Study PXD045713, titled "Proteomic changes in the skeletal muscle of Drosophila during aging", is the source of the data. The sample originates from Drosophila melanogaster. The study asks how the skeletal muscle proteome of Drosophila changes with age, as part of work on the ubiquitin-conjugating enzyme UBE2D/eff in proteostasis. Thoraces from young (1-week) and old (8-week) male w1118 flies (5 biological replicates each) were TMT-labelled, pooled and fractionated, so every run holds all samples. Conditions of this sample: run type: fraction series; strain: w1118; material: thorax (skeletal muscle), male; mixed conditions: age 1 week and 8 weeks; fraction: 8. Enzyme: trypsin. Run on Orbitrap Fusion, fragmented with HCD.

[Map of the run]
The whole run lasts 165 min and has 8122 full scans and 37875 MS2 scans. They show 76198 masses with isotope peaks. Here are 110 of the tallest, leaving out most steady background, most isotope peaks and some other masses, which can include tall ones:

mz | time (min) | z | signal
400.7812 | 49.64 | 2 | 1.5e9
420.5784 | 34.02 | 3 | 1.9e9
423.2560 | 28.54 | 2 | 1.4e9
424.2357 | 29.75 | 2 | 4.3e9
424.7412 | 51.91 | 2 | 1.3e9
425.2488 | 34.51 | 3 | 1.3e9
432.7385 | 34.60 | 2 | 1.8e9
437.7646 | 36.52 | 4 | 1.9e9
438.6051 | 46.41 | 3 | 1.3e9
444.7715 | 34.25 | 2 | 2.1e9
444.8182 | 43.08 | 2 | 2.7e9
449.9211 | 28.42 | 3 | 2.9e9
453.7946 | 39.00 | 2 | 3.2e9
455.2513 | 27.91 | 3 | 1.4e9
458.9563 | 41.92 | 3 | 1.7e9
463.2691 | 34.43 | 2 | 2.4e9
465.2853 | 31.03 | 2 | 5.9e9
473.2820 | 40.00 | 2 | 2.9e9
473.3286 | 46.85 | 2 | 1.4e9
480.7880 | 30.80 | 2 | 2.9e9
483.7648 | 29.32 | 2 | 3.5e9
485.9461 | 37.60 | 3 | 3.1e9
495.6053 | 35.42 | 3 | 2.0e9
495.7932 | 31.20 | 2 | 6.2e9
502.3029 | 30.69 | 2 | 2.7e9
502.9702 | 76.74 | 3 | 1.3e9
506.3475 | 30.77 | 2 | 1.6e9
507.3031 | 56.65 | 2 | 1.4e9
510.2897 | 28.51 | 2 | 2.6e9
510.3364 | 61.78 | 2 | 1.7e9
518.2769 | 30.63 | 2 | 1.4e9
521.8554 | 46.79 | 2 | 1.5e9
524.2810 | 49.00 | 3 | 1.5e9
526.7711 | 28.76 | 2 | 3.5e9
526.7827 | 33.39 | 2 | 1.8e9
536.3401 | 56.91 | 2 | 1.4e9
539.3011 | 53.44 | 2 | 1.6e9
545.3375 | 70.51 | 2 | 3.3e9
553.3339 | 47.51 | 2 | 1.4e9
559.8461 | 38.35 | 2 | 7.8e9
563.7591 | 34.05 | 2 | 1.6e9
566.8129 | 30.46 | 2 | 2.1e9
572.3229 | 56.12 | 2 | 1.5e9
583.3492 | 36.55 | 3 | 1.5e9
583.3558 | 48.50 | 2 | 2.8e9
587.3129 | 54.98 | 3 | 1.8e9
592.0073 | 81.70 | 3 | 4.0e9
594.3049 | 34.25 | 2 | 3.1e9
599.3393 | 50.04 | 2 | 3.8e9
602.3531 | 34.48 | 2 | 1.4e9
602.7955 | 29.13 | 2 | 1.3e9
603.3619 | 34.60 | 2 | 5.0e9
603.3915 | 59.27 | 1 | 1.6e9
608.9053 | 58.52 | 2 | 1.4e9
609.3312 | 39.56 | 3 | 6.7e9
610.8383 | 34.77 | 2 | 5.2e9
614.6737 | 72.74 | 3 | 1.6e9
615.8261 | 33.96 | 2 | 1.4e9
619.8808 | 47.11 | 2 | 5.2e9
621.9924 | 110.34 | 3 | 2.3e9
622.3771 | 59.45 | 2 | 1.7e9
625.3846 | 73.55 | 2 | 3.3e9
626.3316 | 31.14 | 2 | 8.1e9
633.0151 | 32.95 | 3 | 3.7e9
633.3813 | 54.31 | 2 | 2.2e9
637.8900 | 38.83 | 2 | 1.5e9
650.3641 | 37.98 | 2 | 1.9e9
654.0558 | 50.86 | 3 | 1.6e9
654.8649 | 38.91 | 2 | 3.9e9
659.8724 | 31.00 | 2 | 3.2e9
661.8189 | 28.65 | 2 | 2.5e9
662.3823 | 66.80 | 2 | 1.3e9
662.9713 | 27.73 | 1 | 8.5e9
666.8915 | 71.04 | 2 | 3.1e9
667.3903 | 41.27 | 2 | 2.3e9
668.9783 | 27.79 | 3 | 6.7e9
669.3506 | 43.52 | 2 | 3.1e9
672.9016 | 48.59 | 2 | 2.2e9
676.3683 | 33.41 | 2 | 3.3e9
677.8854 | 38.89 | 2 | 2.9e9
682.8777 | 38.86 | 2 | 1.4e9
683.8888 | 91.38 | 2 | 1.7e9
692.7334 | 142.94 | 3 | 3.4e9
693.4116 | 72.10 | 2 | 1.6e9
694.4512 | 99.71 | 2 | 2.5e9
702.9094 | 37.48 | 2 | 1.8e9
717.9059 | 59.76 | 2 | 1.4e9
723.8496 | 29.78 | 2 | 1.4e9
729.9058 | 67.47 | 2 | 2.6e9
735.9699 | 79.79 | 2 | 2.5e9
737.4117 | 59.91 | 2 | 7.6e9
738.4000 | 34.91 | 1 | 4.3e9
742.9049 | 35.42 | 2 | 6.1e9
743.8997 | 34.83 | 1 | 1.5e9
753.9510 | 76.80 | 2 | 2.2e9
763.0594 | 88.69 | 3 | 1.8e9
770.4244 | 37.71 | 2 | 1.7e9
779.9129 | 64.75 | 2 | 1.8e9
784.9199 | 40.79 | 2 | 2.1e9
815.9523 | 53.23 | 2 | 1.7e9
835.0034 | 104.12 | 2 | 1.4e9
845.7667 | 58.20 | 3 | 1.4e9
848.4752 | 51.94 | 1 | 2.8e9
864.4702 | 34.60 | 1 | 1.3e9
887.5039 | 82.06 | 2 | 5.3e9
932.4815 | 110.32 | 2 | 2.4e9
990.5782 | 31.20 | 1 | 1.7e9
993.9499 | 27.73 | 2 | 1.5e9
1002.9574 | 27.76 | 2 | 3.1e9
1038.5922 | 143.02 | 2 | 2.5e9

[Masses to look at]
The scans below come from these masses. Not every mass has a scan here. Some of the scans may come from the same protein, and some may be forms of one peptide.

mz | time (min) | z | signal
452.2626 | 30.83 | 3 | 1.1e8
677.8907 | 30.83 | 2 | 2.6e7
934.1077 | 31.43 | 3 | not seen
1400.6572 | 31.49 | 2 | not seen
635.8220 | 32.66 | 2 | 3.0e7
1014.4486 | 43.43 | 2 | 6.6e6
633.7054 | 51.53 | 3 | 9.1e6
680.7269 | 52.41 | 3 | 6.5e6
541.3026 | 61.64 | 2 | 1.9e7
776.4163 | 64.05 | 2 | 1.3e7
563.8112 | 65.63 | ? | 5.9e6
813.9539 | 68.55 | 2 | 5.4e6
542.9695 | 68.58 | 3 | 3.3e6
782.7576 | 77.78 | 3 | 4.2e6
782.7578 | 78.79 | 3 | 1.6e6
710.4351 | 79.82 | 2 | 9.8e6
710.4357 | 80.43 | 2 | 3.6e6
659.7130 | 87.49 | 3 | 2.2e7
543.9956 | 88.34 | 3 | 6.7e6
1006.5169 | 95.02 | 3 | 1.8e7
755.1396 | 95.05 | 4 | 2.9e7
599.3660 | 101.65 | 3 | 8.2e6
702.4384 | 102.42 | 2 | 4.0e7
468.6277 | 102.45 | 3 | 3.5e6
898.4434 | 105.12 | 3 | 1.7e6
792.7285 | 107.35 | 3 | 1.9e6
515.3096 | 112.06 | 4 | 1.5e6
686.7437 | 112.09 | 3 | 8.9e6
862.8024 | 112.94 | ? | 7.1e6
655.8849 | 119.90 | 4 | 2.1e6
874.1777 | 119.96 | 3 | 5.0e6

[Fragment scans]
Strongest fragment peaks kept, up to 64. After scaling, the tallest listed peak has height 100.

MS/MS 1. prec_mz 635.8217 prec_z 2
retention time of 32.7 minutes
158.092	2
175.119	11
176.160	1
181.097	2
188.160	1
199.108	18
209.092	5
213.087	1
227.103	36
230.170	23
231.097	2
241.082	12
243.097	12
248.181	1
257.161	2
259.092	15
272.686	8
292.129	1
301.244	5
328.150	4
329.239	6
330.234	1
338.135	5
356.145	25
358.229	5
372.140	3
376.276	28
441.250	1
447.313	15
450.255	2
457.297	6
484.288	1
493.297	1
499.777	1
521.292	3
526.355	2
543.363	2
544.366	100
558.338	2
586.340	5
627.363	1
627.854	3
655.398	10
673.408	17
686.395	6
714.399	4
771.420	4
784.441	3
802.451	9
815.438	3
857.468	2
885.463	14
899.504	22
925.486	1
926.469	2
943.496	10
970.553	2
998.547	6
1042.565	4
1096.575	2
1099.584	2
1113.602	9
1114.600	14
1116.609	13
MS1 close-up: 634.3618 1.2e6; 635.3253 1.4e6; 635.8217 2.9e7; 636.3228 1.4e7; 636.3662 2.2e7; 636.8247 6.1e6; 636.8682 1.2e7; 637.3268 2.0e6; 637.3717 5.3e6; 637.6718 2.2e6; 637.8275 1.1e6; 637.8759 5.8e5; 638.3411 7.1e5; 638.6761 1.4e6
Proposed peptide: (ac)-AEEPEEPAK(tmt) (prob. 99%)
Assigned peaks:
ion	m/z
int EP-CO	199.108
int EP-H2O	209.092
int EP	227.103
tag ion	230.170
int EE-CO	231.097
int EE-H2O	241.082
b2	243.097
int EE	259.092
int EEP-H2O	338.135
int EEP	356.145
b3	372.140
y1	376.276
y6-H2O^2	441.250
y2	447.313
y6^2	450.255
y3-H2O	526.355
y3	544.366
y4-H2O	655.398
y4	673.408
y5-H2O	784.441
y5	802.451
y6	899.504
Likely co-fragmented peptide: (tmt)-VQEQGNLVR/2 at m/z 636.36, with y1 175.119, b2 457.297, y5 558.338, b3 586.340, y6 686.395, b4 714.399, b5 771.420, y7 815.438, b6 885.463, y8 943.496, b7 998.547

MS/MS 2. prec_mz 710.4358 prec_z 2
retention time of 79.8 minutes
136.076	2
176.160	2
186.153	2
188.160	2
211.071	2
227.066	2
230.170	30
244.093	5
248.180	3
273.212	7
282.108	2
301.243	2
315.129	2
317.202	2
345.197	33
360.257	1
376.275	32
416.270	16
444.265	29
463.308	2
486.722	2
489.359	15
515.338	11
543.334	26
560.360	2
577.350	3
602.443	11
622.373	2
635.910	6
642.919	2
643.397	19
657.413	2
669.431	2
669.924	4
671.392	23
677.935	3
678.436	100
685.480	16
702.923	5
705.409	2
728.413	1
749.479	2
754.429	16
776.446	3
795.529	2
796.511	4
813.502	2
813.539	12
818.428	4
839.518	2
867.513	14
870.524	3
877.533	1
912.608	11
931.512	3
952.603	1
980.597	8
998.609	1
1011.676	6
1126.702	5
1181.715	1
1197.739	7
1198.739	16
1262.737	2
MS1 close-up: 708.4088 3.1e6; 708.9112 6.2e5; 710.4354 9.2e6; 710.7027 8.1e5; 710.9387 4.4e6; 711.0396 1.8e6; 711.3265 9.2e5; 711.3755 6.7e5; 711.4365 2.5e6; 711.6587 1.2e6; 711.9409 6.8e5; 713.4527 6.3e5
Proposed peptide: (tmt)-DVVQM(ox)LIK(tmt) (prob. 99%)
Assigned peaks:
ion	m/z
tag ion	230.170
a1	317.202
b1	345.197
y1	376.275
a2	416.270
b2	444.265
y2	489.359
a3	515.338
b3	543.334
y3	602.443
a4	643.397
b4	671.392
parent-CH4SO^2	678.436
y4-CH4SO	685.480
y4	749.479
b5-CH4SO	754.429
y5-CH4SO	813.539
b5	818.428
b6-CH4SO	867.513
y5	877.533
y6-CH4SO	912.608
b6	931.512
b7-CH4SO	980.597
y7-CH4SO	1011.676

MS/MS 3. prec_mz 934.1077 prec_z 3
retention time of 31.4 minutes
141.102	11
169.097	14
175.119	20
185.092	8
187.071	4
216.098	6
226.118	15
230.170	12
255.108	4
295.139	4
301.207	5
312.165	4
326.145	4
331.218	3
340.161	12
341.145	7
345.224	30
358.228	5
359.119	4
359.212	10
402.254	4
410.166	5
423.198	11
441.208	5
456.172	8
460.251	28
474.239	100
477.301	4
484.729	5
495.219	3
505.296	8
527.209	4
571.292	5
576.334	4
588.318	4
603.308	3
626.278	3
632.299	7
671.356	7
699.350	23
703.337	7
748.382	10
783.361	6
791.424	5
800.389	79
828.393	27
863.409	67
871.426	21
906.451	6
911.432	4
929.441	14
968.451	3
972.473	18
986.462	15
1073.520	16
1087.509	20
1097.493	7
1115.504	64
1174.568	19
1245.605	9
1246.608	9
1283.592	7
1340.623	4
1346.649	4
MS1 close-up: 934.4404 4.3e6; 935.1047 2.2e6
Proposed peptide: (tmt)-EDPQETGEPAGNTATTTAPAGDDAVR (prob. 99%)
Assigned peaks:
ion	m/z
int PA-CO	141.102
int PA	169.097
y1	175.119
int GE	187.071
int NT	216.098
int PQ	226.118
tag ion	230.170
a1	331.218
int PAGN	340.161
int DPQ	341.145
y3	345.224
int AGDD	359.119
b1	359.212
int PAGNT	441.208
int PAGDD	456.172
y4	460.251
b2	474.239
int PAGDDA	527.209
b3	571.292
y6	632.299
a4	671.356
b4	699.350
y7	703.337
y8-NH3	783.361
y8	800.389
b5	828.393
y9	871.426
b6-H2O	911.432
b6	929.441
b7-H2O	968.451
y10	972.473
b7	986.462
y11	1073.520
a8	1087.509
b8-H2O	1097.493
b8	1115.504
y12	1174.568
y13	1245.605
y13 M+1	1246.608
b10	1283.592
b11	1340.623
y14	1346.649

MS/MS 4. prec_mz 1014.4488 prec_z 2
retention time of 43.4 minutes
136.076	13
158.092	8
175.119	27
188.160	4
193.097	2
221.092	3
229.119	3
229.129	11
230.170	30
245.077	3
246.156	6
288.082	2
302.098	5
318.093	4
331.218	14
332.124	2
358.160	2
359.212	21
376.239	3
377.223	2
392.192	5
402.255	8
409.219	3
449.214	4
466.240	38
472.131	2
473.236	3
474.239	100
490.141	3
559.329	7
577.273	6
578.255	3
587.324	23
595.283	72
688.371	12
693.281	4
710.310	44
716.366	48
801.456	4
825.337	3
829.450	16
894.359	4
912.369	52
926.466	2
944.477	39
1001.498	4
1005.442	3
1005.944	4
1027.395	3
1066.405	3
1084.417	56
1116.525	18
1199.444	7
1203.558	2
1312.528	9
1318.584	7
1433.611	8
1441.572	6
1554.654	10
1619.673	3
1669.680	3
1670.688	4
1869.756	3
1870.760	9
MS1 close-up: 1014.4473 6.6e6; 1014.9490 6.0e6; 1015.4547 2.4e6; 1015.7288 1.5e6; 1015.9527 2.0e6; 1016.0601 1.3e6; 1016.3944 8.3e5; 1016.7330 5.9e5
Proposed peptide: (tmt)-EDIELDGDSDDEGYAR (prob. 99%)
Assigned peaks:
ion	m/z
Imm-Y	136.076
y1-NH3	158.092
y1	175.119
int GY-CO	193.097
int GY	221.092
int DI	229.119
y2-NH3	229.129
tag ion	230.170
int DE	245.077
y2	246.156
int DGD	288.082
int DEG	302.098
int DSD	318.093
a1	331.218
int DIE	358.160
b1	359.212
y3-NH3	392.192
y3	409.219
y4-NH3	449.214
y4	466.240
b2	474.239
a3	559.329
y5-H2O	577.273
y5-NH3	578.255
b3	587.324
y5	595.283
a4	688.371
y6-NH3	693.281
y6	710.310
b4	716.366
a5	801.456
y7	825.337
b5	829.450
y8-H2O	894.359
y8	912.369
b6-H2O	926.466
b6	944.477
b7	1001.498
parent-H2O^2	1005.442
parent-H2O^2 M+1	1005.944
y9	1027.395
y10-H2O	1066.405
y10	1084.417
b8	1116.525
y11	1199.444
b9	1203.558
y12	1312.528
b10	1318.584
b11	1433.611
y13	1441.572
y14	1554.654
b13	1619.673
y15	1669.680
y15 M+1	1670.688

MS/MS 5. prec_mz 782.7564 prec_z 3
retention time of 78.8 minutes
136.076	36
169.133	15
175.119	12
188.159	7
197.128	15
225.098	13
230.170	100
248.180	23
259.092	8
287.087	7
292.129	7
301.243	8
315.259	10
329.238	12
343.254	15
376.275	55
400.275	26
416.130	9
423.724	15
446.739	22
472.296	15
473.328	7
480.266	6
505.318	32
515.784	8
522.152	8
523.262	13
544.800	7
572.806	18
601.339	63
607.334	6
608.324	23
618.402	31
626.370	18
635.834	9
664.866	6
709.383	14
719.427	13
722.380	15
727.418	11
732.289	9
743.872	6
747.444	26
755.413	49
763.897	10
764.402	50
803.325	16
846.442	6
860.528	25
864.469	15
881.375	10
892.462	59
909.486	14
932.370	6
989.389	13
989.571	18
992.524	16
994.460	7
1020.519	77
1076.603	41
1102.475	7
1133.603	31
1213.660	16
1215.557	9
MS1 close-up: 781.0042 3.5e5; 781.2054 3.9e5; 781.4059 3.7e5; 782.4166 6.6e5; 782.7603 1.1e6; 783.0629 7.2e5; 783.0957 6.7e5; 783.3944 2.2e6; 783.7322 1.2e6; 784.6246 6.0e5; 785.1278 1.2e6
Proposed peptide: (tmt)-LEEYQQIHSELELEK(tmt) (prob. 99%)
Assigned peaks:
ion	m/z
Imm-Y	136.076
int HS	225.098
tag ion	230.170
int EE	259.092
int YQ	292.129
a1	315.259
b1	343.254
y1	376.275
b2	472.296
y2	505.318
b3	601.339
y8^2	607.334
y3	618.402
b8^2	635.834
b10^2	743.872
y4	747.444
b4	764.402
y5	860.528
y12-H2O^2	864.469
b5	892.462
y6	989.571
a6	992.524
b6	1020.519
y7	1076.603
b7	1133.603
y8	1213.660

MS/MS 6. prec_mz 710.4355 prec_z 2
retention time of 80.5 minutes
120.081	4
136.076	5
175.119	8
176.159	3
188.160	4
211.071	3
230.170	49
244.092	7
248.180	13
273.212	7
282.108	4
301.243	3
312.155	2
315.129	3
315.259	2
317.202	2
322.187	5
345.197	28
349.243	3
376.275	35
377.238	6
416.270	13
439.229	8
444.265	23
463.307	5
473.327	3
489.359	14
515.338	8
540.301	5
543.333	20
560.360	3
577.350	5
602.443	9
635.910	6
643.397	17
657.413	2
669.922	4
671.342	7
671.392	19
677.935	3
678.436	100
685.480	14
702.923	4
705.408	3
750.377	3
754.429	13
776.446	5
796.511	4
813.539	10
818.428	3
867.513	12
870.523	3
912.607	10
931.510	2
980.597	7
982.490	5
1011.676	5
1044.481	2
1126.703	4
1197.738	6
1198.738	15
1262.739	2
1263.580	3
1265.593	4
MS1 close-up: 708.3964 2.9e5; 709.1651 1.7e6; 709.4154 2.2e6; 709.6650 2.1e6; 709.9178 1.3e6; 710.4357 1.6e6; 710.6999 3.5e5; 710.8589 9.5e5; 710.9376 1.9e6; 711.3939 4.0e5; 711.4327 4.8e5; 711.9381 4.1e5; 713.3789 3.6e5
Same precursor as scan 2. Recurring here: scan 2's b2, b3, b4, b5, b6, y1, y2 and y3.
Proposed peptide: (tmt)-DVVQM(ox)LIK(tmt) (prob. 99%)
Assigned peaks:
ion	m/z
tag ion	230.170
a1	317.202
b1	345.197
y1	376.275
a2	416.270
b2	444.265
y2	489.359
a3	515.338
b3	543.333
y3	602.443
a4	643.397
b4	671.392
parent-CH4SO^2	678.436
y4-CH4SO	685.480
b5-CH4SO	754.429
y5-CH4SO	813.539
b5	818.428
b6-CH4SO	867.513
y6-CH4SO	912.607
b6	931.510
b7-CH4SO	980.597
y7-CH4SO	1011.676
Likely co-fragmented peptide: (tmt)-FYMPVDYTR/2 at m/z 710.86, with y1 175.119, y3 439.229, b2 540.301, b3 671.342, y6 750.377, b6 982.490, y8 1044.481

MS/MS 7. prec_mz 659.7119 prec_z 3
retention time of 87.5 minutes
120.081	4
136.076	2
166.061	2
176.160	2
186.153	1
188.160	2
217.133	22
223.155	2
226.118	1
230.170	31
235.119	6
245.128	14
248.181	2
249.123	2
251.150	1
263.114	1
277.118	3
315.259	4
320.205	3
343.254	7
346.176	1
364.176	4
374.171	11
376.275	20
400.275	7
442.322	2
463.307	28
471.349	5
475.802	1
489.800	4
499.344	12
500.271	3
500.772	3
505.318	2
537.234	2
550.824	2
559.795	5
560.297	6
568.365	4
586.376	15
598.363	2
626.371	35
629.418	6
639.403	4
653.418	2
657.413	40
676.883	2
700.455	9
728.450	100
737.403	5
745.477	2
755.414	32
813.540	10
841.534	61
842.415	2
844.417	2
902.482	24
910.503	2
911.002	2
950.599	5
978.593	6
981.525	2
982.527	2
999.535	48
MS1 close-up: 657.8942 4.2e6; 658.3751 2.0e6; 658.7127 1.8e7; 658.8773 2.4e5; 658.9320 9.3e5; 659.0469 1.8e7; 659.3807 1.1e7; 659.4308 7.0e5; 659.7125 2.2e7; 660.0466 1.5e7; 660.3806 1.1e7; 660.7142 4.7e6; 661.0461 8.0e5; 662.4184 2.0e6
Proposed peptide: (tmt)-LGVSAALHPFEYSK(tmt) (prob. 99%)
Assigned peaks:
ion	m/z
Imm-F	120.081
Imm-Y	136.076
int PF-CO	217.133
y2-H2O^2	223.155
tag ion	230.170
int HP	235.119
int PF	245.128
int FE-CO	249.123
int LH	251.150
int FE	277.118
a1	315.259
b1	343.254
int PFE	374.171
y1	376.275
b2	400.275
y2	463.307
a3	471.349
b8^2	489.800
b3	499.344
y6^2	500.271
y6^2 M+1	500.772
int PFEY	537.234
y7-H2O^2	559.795
y7-H2O^2 M+1	560.297
b4-H2O	568.365
b4	586.376
y3	626.371
a5	629.418
b5-H2O	639.403
b5	657.413
a6	700.455
b6	728.450
y4-H2O	737.403
y4	755.414
a7	813.540
b7	841.534
y5	902.482
a8	950.599
b8	978.593
y6-H2O	981.525
y6-H2O M+1	982.527
y6	999.535

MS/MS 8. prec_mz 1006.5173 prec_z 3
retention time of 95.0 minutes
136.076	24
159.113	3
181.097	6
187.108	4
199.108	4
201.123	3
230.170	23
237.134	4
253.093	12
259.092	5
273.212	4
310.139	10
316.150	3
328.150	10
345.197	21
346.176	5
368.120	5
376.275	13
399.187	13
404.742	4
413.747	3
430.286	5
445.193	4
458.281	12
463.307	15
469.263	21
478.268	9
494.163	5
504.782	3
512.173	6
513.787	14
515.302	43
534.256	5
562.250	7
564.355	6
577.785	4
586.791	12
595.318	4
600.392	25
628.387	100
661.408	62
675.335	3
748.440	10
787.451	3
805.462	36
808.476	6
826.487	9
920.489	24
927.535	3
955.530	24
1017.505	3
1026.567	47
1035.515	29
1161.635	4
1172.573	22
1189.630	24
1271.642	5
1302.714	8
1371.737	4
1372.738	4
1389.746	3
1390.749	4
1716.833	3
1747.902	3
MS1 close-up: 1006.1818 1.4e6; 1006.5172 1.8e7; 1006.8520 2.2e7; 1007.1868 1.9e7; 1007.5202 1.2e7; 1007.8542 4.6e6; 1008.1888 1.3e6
Proposed peptide: (tmt)-DLGLPTEAYISVEEVHDDGSPTSK(tmt) (prob. 99%)
Assigned peaks:
ion	m/z
Imm-Y	136.076
int SV-CO	159.113
int PT-H2O	181.097
int SV	187.108
int PT	199.108
int IS	201.123
tag ion	230.170
int VH	237.134
int HD	253.093
int EE	259.092
int PTE-H2O	310.139
int SVE	316.150
int PTE	328.150
b1	345.197
int HDD	368.120
y1	376.275
int PTEA	399.187
a2	430.286
int SVEE	445.193
b2	458.281
y2	463.307
b3	515.302
int PTEAY	562.250
y3	564.355
y9-H2O^2	577.785
y9^2	586.791
a4	600.392
b4	628.387
y4	661.408
int PTEAYI	675.335
y5	748.440
y6-H2O	787.451
y6	805.462
b6-H2O	808.476
b6	826.487
y7	920.489
a7	927.535
b7	955.530
y8-H2O	1017.505
b8	1026.567
y8	1035.515
a9	1161.635
y9	1172.573
b9	1189.630
y10	1271.642
b10	1302.714
b11-H2O	1371.737
b11-H2O M+1	1372.738
b11	1389.746
b11 M+1	1390.749

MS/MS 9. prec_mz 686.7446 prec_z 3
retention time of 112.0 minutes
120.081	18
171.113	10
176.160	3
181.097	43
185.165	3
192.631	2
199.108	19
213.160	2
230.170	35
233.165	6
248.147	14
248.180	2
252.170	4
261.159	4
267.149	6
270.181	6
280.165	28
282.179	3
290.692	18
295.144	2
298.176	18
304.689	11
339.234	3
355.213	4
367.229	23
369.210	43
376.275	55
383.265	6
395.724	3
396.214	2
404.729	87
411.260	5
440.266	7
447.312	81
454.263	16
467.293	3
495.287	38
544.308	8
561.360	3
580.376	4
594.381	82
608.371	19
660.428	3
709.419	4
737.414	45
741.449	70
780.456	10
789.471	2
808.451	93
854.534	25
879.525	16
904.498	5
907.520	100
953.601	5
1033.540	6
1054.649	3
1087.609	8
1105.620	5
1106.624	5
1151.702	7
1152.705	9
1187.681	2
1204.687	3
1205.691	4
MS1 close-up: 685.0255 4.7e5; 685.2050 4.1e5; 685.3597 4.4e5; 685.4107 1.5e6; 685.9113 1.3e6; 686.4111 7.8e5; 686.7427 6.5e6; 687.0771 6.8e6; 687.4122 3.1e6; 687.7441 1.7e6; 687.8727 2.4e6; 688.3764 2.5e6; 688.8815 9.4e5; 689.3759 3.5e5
Proposed peptide: (tmt)-HQIEAVPTVIFFAK(tmt) (prob. 99%)
Assigned peaks:
ion	m/z
Imm-F	120.081
int AV	171.113
int PT-H2O	181.097
int VI-CO	185.165
int PT	199.108
int VI	213.160
tag ion	230.170
int IF-CO	233.165
b2^2	248.147
int IF	261.159
int FF-CO	267.149
int VPT-H2O	280.165
int FF	295.144
int VPT	298.176
b3^2	304.689
a1	339.234
b1	367.229
b4^2	369.210
y1	376.275
b5-H2O^2	395.724
b5-NH3^2	396.214
b5^2	404.729
int PTVI	411.260
y2	447.312
b6^2	454.263
a2	467.293
b2	495.287
b8-H2O^2	544.308
a3	580.376
y3	594.381
b3	608.371
a4	709.419
b4	737.414
y4	741.449
a5	780.456
b5	808.451
y5	854.534
a6	879.525
b6	907.520
y6	953.601
y7	1054.649
b8-H2O	1087.609
b8	1105.620
b8 M+1	1106.624
y8	1151.702
y8 M+1	1152.705
b9	1204.687
b9 M+1	1205.691

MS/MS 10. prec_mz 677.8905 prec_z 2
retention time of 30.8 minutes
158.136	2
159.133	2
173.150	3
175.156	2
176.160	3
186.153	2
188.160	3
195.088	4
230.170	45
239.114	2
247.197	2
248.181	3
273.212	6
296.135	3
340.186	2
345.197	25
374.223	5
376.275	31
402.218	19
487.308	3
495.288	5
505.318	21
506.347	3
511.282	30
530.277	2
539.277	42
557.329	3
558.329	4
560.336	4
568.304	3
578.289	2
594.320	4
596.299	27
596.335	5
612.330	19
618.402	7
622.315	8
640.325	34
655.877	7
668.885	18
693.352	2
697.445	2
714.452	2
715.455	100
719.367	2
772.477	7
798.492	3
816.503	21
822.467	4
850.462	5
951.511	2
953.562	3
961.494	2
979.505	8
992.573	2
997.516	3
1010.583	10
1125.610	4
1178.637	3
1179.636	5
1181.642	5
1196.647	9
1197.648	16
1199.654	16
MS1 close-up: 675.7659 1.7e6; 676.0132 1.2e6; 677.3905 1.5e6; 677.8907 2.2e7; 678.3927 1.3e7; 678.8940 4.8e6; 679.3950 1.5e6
Proposed peptide: (tmt)-DGHTPLEK(tmt) (prob. 99%)
Assigned peaks:
ion	m/z
int GH	195.088
tag ion	230.170
int HT	239.114
int GHT	296.135
int PLE	340.186
b1	345.197
a2	374.223
y1	376.275
b2	402.218
y2-H2O	487.308
y2	505.318
a3	511.282
b3	539.277
a4	612.330
y3	618.402
b4-H2O	622.315
b4	640.325
parent-H2O^2	668.885
y4-H2O	697.445
y4	715.455
b5-H2O	719.367
y5-H2O	798.492
y5	816.503
a6	822.467
b6	850.462
a7	951.511
y6	953.562
b7-H2O	961.494
b7	979.505
y7-H2O	992.573
y7	1010.583

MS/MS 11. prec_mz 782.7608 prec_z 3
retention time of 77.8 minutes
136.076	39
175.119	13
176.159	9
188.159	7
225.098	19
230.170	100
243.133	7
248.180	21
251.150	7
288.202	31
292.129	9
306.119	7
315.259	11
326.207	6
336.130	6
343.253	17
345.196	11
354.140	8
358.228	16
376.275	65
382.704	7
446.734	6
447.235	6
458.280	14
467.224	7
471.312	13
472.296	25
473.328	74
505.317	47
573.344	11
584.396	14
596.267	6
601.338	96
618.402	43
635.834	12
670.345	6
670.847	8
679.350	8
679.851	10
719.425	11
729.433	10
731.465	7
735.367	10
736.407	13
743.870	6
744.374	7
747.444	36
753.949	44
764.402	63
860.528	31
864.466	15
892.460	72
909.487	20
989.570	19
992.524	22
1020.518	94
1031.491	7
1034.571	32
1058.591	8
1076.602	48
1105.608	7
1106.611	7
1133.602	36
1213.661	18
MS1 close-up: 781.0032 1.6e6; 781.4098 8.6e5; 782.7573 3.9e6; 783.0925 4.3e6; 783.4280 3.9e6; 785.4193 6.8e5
The same precursor as scan 5. Shared peaks include scan 5's y1, y2, y3, y4, y5, y6, y7 and y8.
Proposed peptide: (tmt)-LEEYQQIHSELELEK(tmt) (prob. 99%)
Assigned peaks:
ion	m/z
Imm-Y	136.076
int HS	225.098
tag ion	230.170
int EL	243.133
int IH	251.150
int YQ	292.129
a1	315.259
int HSE-H2O	336.130
b1	343.253
int HSE	354.140
y1	376.275
int IHSE	467.224
b2	472.296
y2	505.317
a3	573.344
b3	601.338
y3	618.402
b8^2	635.834
b9-H2O^2	670.345
b9-H2O^2 M+1	670.847
b9^2	679.350
b9^2 M+1	679.851
y4-H2O	729.433
a4	736.407
b10^2	743.870
b10^2 M+1	744.374
y4	747.444
b4	764.402
y5	860.528
y12-H2O^2	864.466
b5	892.460
y6	989.570
a6	992.524
b6	1020.518
y7-H2O	1058.591
y7	1076.602
a7	1105.608
a7 M+1	1106.611
b7	1133.602
y8	1213.661

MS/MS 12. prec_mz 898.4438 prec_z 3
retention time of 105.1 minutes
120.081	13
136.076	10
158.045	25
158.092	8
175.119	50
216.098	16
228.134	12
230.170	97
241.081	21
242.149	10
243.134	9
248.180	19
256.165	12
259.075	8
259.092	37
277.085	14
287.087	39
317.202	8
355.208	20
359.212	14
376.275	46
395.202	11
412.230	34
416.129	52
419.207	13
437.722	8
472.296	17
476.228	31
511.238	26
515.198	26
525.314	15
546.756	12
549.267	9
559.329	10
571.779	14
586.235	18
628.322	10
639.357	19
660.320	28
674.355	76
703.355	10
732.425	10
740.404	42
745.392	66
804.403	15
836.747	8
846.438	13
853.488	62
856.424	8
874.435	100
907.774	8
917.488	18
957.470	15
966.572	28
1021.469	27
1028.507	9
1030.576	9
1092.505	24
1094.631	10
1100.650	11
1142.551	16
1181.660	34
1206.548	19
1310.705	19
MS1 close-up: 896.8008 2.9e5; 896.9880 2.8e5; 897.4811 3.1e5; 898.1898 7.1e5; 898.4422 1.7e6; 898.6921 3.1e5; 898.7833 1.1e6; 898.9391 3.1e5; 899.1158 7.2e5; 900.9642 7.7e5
Proposed peptide: (tmt)-ELSDAEM(ox)ANLESQILTNLGPM(ox)R (prob. 90%)
Assigned peaks:
ion	m/z
y1-NH3	158.092
y1	175.119
tag ion	230.170
y3-CH4SO	355.208
b1	359.212
y4-CH4SO	412.230
y3	419.207
b2	472.296
y4	476.228
y5-CH4SO	525.314
b3	559.329
y6-CH4SO	639.357
b4	674.355
y6	703.355
y7-CH4SO	740.404
b5	745.392
y7	804.403
a6	846.438
y8-CH4SO	853.488
b6-H2O	856.424
b6	874.435
y8	917.488
b7-CH4SO	957.470
y9-CH4SO	966.572
b7	1021.469
b8-CH4SO	1028.507
y9	1030.576
b8	1092.505
y10-CH4SO	1094.631
b9-CH4SO	1142.551
y11-CH4SO	1181.660
b9	1206.548
y12-CH4SO	1310.705

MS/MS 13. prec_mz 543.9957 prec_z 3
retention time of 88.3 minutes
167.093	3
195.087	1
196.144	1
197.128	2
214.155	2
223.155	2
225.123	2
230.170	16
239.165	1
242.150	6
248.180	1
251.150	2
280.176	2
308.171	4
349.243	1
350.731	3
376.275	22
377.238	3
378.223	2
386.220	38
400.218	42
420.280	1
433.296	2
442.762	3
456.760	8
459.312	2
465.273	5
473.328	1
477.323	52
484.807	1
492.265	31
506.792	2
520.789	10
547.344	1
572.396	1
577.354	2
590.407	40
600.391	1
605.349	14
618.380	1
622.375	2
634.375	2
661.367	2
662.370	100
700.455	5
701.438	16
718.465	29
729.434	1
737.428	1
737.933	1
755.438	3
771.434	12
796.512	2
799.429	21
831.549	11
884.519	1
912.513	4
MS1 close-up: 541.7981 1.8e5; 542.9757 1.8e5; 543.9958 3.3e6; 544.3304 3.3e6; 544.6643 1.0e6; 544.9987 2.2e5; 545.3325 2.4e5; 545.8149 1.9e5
Proposed peptide: (tmt)-FDLGHLQITK(tmt) (prob. 99%)
Assigned peaks:
ion	m/z
int GH-CO	167.093
int GH	195.087
int LQ-CO	214.155
int HL-CO	223.155
tag ion	230.170
y2^2	239.165
int LQ	242.150
int HL	251.150
int LGH	308.171
a1	349.243
y4-H2O^2	350.731
y1	376.275
b1	377.238
b5^2	400.218
b6^2	456.760
y2-H2O	459.312
y2	477.323
y6^2	484.807
b2	492.265
b7^2	520.789
y3-H2O	572.396
a3	577.354
y3	590.407
b3	605.349
a4	634.375
b4	662.370
y4-H2O	700.455
y4-NH3	701.438
y4	718.465
a5	771.434
b5	799.429
y5	831.549
a6	884.519
b6	912.513

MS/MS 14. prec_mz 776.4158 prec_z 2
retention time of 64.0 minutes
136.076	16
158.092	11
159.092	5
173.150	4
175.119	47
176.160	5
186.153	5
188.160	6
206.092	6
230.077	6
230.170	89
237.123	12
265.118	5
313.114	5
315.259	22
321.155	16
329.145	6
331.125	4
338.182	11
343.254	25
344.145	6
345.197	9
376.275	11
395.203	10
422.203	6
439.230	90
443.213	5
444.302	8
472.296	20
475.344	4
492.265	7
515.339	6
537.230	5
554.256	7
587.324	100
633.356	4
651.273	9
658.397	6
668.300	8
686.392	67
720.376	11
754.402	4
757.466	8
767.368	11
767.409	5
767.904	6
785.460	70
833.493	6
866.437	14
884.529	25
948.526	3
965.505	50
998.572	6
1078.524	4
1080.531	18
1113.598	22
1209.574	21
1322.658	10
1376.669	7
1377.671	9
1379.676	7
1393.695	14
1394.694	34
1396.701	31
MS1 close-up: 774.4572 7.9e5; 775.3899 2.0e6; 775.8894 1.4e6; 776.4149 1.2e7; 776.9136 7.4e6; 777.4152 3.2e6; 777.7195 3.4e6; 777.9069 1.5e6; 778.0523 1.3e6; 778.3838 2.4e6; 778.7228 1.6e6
Proposed peptide: (tmt)-LEDVVVNDTYR (prob. 99%)
Assigned peaks:
ion	m/z
Imm-Y	136.076
y1-NH3	158.092
y1	175.119
int ND	230.077
tag ion	230.170
int TY-CO	237.123
int TY	265.118
int NDT-H2O	313.114
a1	315.259
y2-NH3	321.155
int VND	329.145
int NDT	331.125
y2	338.182
b1	343.254
int EDV	344.145
y3-NH3	422.203
y3	439.230
int EDVV	443.213
a2	444.302
b2	472.296
y4-NH3	537.230
y4	554.256
b3	587.324
y5-NH3	651.273
a4	658.397
y5	668.300
b4	686.392
a5	757.466
y6	767.368
parent-H2O^2	767.409
parent-NH3^2	767.904
b5	785.460
y7	866.437
b6	884.529
y8	965.505
b7	998.572
y9	1080.531
b8	1113.598
y10	1209.574

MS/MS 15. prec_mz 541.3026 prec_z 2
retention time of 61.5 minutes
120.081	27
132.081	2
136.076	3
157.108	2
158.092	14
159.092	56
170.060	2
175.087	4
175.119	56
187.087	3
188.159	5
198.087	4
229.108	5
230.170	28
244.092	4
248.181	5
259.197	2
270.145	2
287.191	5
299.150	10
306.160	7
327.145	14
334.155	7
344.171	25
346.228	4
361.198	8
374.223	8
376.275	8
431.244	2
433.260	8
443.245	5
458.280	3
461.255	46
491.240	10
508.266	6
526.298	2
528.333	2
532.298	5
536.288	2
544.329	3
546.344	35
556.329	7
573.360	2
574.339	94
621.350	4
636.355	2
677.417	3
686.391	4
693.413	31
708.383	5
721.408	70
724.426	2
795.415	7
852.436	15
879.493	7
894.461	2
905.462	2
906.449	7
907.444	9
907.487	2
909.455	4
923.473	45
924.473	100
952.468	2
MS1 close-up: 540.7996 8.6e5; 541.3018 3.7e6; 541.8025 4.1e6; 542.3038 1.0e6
Proposed peptide: (tmt)-GSSLFWR (prob. 99%)
Assigned peaks:
ion	m/z
Imm-F	120.081
y1-H2O	157.108
y1-NH3	158.092
Imm-W	159.092
y1	175.119
tag ion	230.170
a1	259.197
b1	287.191
int FW-CO	306.160
int FW	334.155
y2-NH3	344.171
a2	346.228
y2	361.198
b2	374.223
a3	433.260
b3-H2O	443.245
b3	461.255
y3-NH3	491.240
y3	508.266
parent-H2O^2	532.298
a4	546.344
b4-H2O	556.329
b4	574.339
y4	621.350
a5	693.413
y5	708.383
b5	721.408
y6	795.415
a6	879.493
b6	907.487

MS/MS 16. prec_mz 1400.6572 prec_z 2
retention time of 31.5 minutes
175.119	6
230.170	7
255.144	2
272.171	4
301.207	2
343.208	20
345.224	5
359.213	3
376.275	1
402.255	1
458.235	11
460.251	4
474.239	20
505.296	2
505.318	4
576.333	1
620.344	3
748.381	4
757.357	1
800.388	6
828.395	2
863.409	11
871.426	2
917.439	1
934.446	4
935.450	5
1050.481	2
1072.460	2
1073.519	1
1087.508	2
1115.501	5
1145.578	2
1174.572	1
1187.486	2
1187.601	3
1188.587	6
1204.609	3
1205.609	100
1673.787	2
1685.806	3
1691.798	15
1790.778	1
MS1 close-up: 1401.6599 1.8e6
Same neutral mass as scan 3, at another charge and at about the same time. The peaks in common include that scan's b8, y1, y3, y4, y8, y9, y11 and y12.
Proposed peptide: (tmt)-EDPQETGEPAGNTATTTAPAGDDAVR (prob. 90%)
Assigned peaks:
ion	m/z
y1	175.119
tag ion	230.170
y3	345.224
b1	359.213
y4	460.251
b2	474.239
y8	800.388
b5	828.395
y9	871.426
y11	1073.519
a8	1087.508
b8	1115.501
y12	1174.572
y18	1685.806

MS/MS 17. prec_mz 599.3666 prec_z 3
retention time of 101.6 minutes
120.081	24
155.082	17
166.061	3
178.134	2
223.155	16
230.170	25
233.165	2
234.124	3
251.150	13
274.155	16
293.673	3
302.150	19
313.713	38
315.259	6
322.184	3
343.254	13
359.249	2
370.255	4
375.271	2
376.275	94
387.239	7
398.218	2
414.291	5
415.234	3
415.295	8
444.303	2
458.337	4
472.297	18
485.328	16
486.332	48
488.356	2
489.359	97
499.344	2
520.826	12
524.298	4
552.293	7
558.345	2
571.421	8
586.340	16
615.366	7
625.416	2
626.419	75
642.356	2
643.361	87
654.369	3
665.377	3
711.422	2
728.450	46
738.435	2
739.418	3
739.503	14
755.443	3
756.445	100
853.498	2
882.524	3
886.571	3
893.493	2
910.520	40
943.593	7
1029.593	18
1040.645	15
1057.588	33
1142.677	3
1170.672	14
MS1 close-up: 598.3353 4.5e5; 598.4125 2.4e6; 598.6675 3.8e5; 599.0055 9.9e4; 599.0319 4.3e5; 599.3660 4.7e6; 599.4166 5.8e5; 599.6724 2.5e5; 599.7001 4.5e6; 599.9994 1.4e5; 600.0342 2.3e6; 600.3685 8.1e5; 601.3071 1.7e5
Proposed peptide: (tmt)-LENGLPGFIHIK(tmt) (prob. 99%)
Assigned peaks:
ion	m/z
Imm-F	120.081
int PG	155.082
int IH-CO	223.155
tag ion	230.170
int IH	251.150
int PGF	302.150
y3^2	313.713
a1	315.259
b1	343.254
y1-NH3	359.249
y4^2	370.255
y1	376.275
int FIH	398.218
int LPGF	415.234
a2	444.303
b2	472.297
y2	489.359
y7^2	520.826
int PGFIH	552.293
a3	558.345
b3	586.340
a4	615.366
y3	626.419
b4	643.361
b10^2	654.369
int PGFIHI	665.377
a5	728.450
b5-H2O	738.435
b5-NH3	739.418
y4	739.503
b5	756.445
b6	853.498
a7	882.524
y5	886.571
b7-NH3	893.493
b7	910.520
y6	943.593
a8	1029.593
y7	1040.645
b8	1057.588
a9	1142.677
b9	1170.672

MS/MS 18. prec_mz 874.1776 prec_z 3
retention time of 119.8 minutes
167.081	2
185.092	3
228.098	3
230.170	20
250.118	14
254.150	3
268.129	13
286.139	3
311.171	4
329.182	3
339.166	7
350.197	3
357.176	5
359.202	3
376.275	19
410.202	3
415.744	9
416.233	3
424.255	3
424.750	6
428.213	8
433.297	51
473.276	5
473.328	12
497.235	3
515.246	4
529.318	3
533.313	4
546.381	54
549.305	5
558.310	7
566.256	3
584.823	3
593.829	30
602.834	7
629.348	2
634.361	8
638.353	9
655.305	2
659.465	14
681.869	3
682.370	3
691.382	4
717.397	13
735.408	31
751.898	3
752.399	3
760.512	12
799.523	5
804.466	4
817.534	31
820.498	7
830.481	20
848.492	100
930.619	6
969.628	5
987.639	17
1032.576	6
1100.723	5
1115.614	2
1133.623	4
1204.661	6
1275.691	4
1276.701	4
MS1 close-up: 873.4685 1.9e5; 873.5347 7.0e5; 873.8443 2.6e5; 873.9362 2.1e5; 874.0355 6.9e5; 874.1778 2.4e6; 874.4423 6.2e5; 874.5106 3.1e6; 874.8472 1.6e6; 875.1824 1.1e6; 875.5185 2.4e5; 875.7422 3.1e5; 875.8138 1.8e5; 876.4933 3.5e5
Proposed peptide: (tmt)-TTTTTLPSTAASSALGLGTIIGK(tmt) (prob. 99%)
Assigned peaks:
ion	m/z
int PS-H2O	167.081
int PS	185.092
tag ion	230.170
int PST-H2O	268.129
int PST	286.139
int SALG	329.182
int PSTA	357.176
y1	376.275
int PSTAA	428.213
y2	433.297
int PSTAAS	515.246
b3	533.313
y3	546.381
b4	634.361
y4	659.465
b5-H2O	717.397
b5	735.408
y5	760.512
y6-H2O	799.523
y6	817.534
a6	820.498
b6-H2O	830.481
b6	848.492
y7	930.619
y8-H2O	969.628
y8	987.639
b8	1032.576
y9	1100.723
b9-H2O	1115.614
b9	1133.623
b10	1204.661
b11	1275.691
b11 M+1	1276.701

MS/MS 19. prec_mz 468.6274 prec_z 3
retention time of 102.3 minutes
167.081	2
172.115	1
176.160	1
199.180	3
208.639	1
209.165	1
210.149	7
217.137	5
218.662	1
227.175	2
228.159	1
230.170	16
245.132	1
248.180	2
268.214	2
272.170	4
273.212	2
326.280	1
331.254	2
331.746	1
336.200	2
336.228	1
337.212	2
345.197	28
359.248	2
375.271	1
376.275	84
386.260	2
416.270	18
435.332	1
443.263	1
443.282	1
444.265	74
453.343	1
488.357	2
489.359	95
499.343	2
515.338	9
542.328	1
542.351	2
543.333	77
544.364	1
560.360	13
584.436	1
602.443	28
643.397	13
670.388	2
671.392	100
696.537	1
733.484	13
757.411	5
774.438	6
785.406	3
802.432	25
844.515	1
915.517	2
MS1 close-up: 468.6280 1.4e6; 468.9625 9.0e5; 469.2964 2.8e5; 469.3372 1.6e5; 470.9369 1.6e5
Relative to scan 6, this peptide measures about 16.00 Da lighter. Recurring here: scan 6's b1, b2, b3, b4, y1, y2 and y3. Moved by the same mass: that scan's b5 to 802.432, b6 to 915.517.
Proposed peptide: (tmt)-DVVQMLIK(tmt) (prob. 99%)
Assigned peaks:
ion	m/z
int LI-CO	199.180
int ML-CO	217.137
int LI	227.175
tag ion	230.170
int ML	245.132
b1	345.197
y1-NH3	359.248
y1	376.275
a2	416.270
b2	444.265
y2	489.359
a3	515.338
b3	543.333
y3-H2O	584.436
y3	602.443
a4	643.397
b4	671.392
y4	733.484
a5	774.438
b5-NH3	785.406
b5	802.432
y5-NH3	844.515
b6	915.517

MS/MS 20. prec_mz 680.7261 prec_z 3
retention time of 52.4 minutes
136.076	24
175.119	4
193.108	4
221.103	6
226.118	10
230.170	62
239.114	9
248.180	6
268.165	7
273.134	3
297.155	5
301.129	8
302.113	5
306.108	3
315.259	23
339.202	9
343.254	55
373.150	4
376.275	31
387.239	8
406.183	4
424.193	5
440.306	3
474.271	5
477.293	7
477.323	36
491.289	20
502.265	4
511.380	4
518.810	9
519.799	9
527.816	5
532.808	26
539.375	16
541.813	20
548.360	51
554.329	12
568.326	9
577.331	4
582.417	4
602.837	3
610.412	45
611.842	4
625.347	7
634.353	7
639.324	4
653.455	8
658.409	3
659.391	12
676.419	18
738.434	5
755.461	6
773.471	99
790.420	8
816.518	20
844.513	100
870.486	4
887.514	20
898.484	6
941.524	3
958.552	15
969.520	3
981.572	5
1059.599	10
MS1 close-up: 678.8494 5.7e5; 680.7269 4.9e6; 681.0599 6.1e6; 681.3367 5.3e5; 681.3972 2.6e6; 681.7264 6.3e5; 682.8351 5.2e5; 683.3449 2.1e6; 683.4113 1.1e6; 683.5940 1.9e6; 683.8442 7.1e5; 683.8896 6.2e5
Proposed peptide: (tmt)-LPVAAYHTANPQATK(tmt) (prob. 99%)
Assigned peaks:
ion	m/z
Imm-Y	136.076
int HT-H2O	221.103
int PQ	226.118
tag ion	230.170
int HT	239.114
int PVA	268.165
int YH-CO	273.134
int PQA	297.155
int YH	301.129
a1	315.259
int PVAA	339.202
b1	343.254
y1	376.275
y5^2	387.239
int HTAN	424.193
b2	440.306
y2	477.323
b7^2	491.289
int PVAAY	502.265
a3	511.380
b8-H2O^2	532.808
b3	539.375
b8^2	541.813
y3	548.360
b9-H2O^2	568.326
b9^2	577.331
a4	582.417
b4	610.412
b10-H2O^2	625.347
b10^2	634.353
int PVAAYH	639.324
y4-H2O	658.409
y4-NH3	659.391
y4	676.419
y5-H2O	755.461
y5	773.471
a6	816.518
b6	844.513
y6-NH3	870.486
y6	887.514
y7-NH3	941.524
y7	958.552
b7	981.572
y8	1059.599

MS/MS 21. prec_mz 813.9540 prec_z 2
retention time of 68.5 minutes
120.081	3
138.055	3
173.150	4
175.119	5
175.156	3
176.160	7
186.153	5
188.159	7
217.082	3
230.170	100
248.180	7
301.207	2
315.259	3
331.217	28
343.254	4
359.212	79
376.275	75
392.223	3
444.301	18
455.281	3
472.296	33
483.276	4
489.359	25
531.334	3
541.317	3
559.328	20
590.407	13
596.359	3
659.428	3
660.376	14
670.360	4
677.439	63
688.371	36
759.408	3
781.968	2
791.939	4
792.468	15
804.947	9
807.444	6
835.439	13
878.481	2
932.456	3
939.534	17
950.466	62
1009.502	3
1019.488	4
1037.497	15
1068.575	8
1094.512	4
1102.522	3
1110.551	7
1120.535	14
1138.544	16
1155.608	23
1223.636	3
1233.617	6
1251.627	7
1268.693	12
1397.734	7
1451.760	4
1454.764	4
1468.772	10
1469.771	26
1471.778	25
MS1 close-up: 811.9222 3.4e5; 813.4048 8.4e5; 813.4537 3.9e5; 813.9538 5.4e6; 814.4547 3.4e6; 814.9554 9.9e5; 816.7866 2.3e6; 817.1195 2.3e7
Proposed peptide: (tmt)-EISEFDSTIK(tmt) (prob. 99%)
Assigned peaks:
ion	m/z
Imm-F	120.081
int SE	217.082
tag ion	230.170
a1	331.217
b1	359.212
y1	376.275
a2	444.301
b2	472.296
y2	489.359
a3	531.334
b3-H2O	541.317
b3	559.328
y3	590.407
y4-H2O	659.428
a4	660.376
b4-H2O	670.360
y4	677.439
b4	688.371
y5	792.468
parent-H2O^2	804.947
a5	807.444
b5	835.439
b6-H2O	932.456
y6	939.534
b6	950.466
a7	1009.502
b7-H2O	1019.488
b7	1037.497
y7	1068.575
a8	1110.551
b8-H2O	1120.535
b8	1138.544
y8	1155.608
a9	1223.636
b9-H2O	1233.617
b9	1251.627
y9	1268.693

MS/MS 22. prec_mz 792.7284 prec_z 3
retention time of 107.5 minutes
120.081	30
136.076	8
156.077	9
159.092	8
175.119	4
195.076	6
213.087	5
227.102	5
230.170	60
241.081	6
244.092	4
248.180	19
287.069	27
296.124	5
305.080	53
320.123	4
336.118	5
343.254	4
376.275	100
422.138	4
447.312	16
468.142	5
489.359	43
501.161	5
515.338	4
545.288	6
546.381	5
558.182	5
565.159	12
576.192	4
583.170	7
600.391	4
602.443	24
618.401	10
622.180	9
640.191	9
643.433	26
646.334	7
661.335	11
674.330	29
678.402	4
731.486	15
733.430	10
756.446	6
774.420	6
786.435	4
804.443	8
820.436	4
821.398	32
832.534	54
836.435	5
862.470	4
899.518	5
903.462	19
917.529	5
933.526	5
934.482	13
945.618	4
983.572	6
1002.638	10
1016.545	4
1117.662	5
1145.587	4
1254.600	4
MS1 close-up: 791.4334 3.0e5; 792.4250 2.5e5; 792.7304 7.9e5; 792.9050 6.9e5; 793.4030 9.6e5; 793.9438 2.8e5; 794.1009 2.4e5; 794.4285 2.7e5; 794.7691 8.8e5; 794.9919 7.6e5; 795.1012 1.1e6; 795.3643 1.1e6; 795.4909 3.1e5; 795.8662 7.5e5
Proposed peptide: (tmt)-SNNEFIFGDFNEDELK(tmt) (prob. 98%)
Assigned peaks:
ion	m/z
Imm-F	120.081
tag ion	230.170
int FGD	320.123
y1	376.275
y2	489.359
b3	545.288
y3-H2O	600.391
y3	618.401
a4	646.334
b4	674.330
y4	733.430
b5	821.398
y5	862.470
b6	934.482

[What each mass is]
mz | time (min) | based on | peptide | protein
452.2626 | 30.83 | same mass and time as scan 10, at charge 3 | (tmt)-DGHTPLEK(tmt) | Ilk
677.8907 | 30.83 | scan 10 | (tmt)-DGHTPLEK(tmt) | Ilk
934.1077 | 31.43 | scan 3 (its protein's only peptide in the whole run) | (tmt)-EDPQETGEPAGNTATTTAPAGDDAVR | eIF4E1 (rests on one peptide)
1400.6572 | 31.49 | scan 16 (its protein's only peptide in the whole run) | (tmt)-EDPQETGEPAGNTATTTAPAGDDAVR | eIF4E1 (rests on one peptide)
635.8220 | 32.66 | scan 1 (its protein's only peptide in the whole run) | (ac)-AEEPEEPAK(tmt) | l(3)87Df (rests on one peptide)
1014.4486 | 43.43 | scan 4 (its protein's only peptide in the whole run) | (tmt)-EDIELDGDSDDEGYAR | Integral membrane protein 2 (Q9VPT9) (rests on one peptide)
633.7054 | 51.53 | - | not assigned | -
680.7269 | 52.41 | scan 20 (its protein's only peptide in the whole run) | (tmt)-LPVAAYHTANPQATK(tmt) | MBD-R2 (rests on one peptide)
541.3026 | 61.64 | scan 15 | (tmt)-GSSLFWR | Mtch
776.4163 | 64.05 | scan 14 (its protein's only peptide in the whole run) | (tmt)-LEDVVVNDTYR | Gnpnat (rests on one peptide)
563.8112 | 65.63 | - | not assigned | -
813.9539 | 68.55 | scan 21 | (tmt)-EISEFDSTIK(tmt) | Uncharacterized protein, isoform C (M9MRV7)
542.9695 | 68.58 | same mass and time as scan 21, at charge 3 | (tmt)-EISEFDSTIK(tmt) | Uncharacterized protein, isoform C (M9MRV7)
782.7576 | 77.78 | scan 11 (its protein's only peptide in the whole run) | (tmt)-LEEYQQIHSELELEK(tmt) | RE04643p (Q5U160) (rests on one peptide)
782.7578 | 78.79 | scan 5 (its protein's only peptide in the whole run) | (tmt)-LEEYQQIHSELELEK(tmt) | RE04643p (Q5U160) (rests on one peptide)
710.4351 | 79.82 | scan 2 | (tmt)-DVVQM(ox)LIK(tmt) | Ilk
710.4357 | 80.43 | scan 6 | (tmt)-DVVQM(ox)LIK(tmt) | Ilk
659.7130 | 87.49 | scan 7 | (tmt)-LGVSAALHPFEYSK(tmt) | Mtch
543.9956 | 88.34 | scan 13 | (tmt)-FDLGHLQITK(tmt) | Uncharacterized protein, isoform C (M9MRV7)
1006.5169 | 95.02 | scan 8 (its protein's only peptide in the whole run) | (tmt)-DLGLPTEAYISVEEVHDDGSPTSK(tmt) | Rpn8 (rests on one peptide)
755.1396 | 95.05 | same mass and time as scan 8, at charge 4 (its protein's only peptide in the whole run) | (tmt)-DLGLPTEAYISVEEVHDDGSPTSK(tmt) | Rpn8 (rests on one peptide)
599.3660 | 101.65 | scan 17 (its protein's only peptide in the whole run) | (tmt)-LENGLPGFIHIK(tmt) | Spt6 (rests on one peptide)
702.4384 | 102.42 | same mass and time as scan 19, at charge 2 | (tmt)-DVVQMLIK(tmt) | Ilk
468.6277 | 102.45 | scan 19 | (tmt)-DVVQMLIK(tmt) | Ilk
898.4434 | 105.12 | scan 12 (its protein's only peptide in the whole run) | (tmt)-ELSDAEM(ox)ANLESQILTNLGPM(ox)R | CtsF (rests on one peptide)
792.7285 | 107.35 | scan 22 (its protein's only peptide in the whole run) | (tmt)-SNNEFIFGDFNEDELK(tmt) | tyf (rests on one peptide)
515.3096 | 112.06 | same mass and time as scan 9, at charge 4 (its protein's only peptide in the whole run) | (tmt)-HQIEAVPTVIFFAK(tmt) | Grx3 (rests on one peptide)
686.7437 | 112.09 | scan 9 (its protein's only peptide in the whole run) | (tmt)-HQIEAVPTVIFFAK(tmt) | Grx3 (rests on one peptide)
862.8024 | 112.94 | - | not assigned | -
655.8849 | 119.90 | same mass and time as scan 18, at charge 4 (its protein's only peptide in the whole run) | (tmt)-TTTTTLPSTAASSALGLGTIIGK(tmt) | rudhira (rests on one peptide)
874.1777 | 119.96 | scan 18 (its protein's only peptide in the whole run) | (tmt)-TTTTTLPSTAASSALGLGTIIGK(tmt) | rudhira (rests on one peptide)

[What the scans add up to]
- Scans 2, 6, 10 and 19: 2 peptides of Integrin linked kinase, isoform A (Ilk, Q9V400). These scans cover residues 81-88 and 132-139 of its 448 residues.
- Scans 7 and 15: 2 peptides of LD43650p (Mtch, Q9V3Y4). These scans cover residues 25-38 and 287-293 of its 316 residues.
- Scans 13 and 21: 2 peptides of Uncharacterized protein, isoform C (CG1295, M9MRV7). These scans cover residues 1908-1917 and 2238-2247 of its 2754 residues.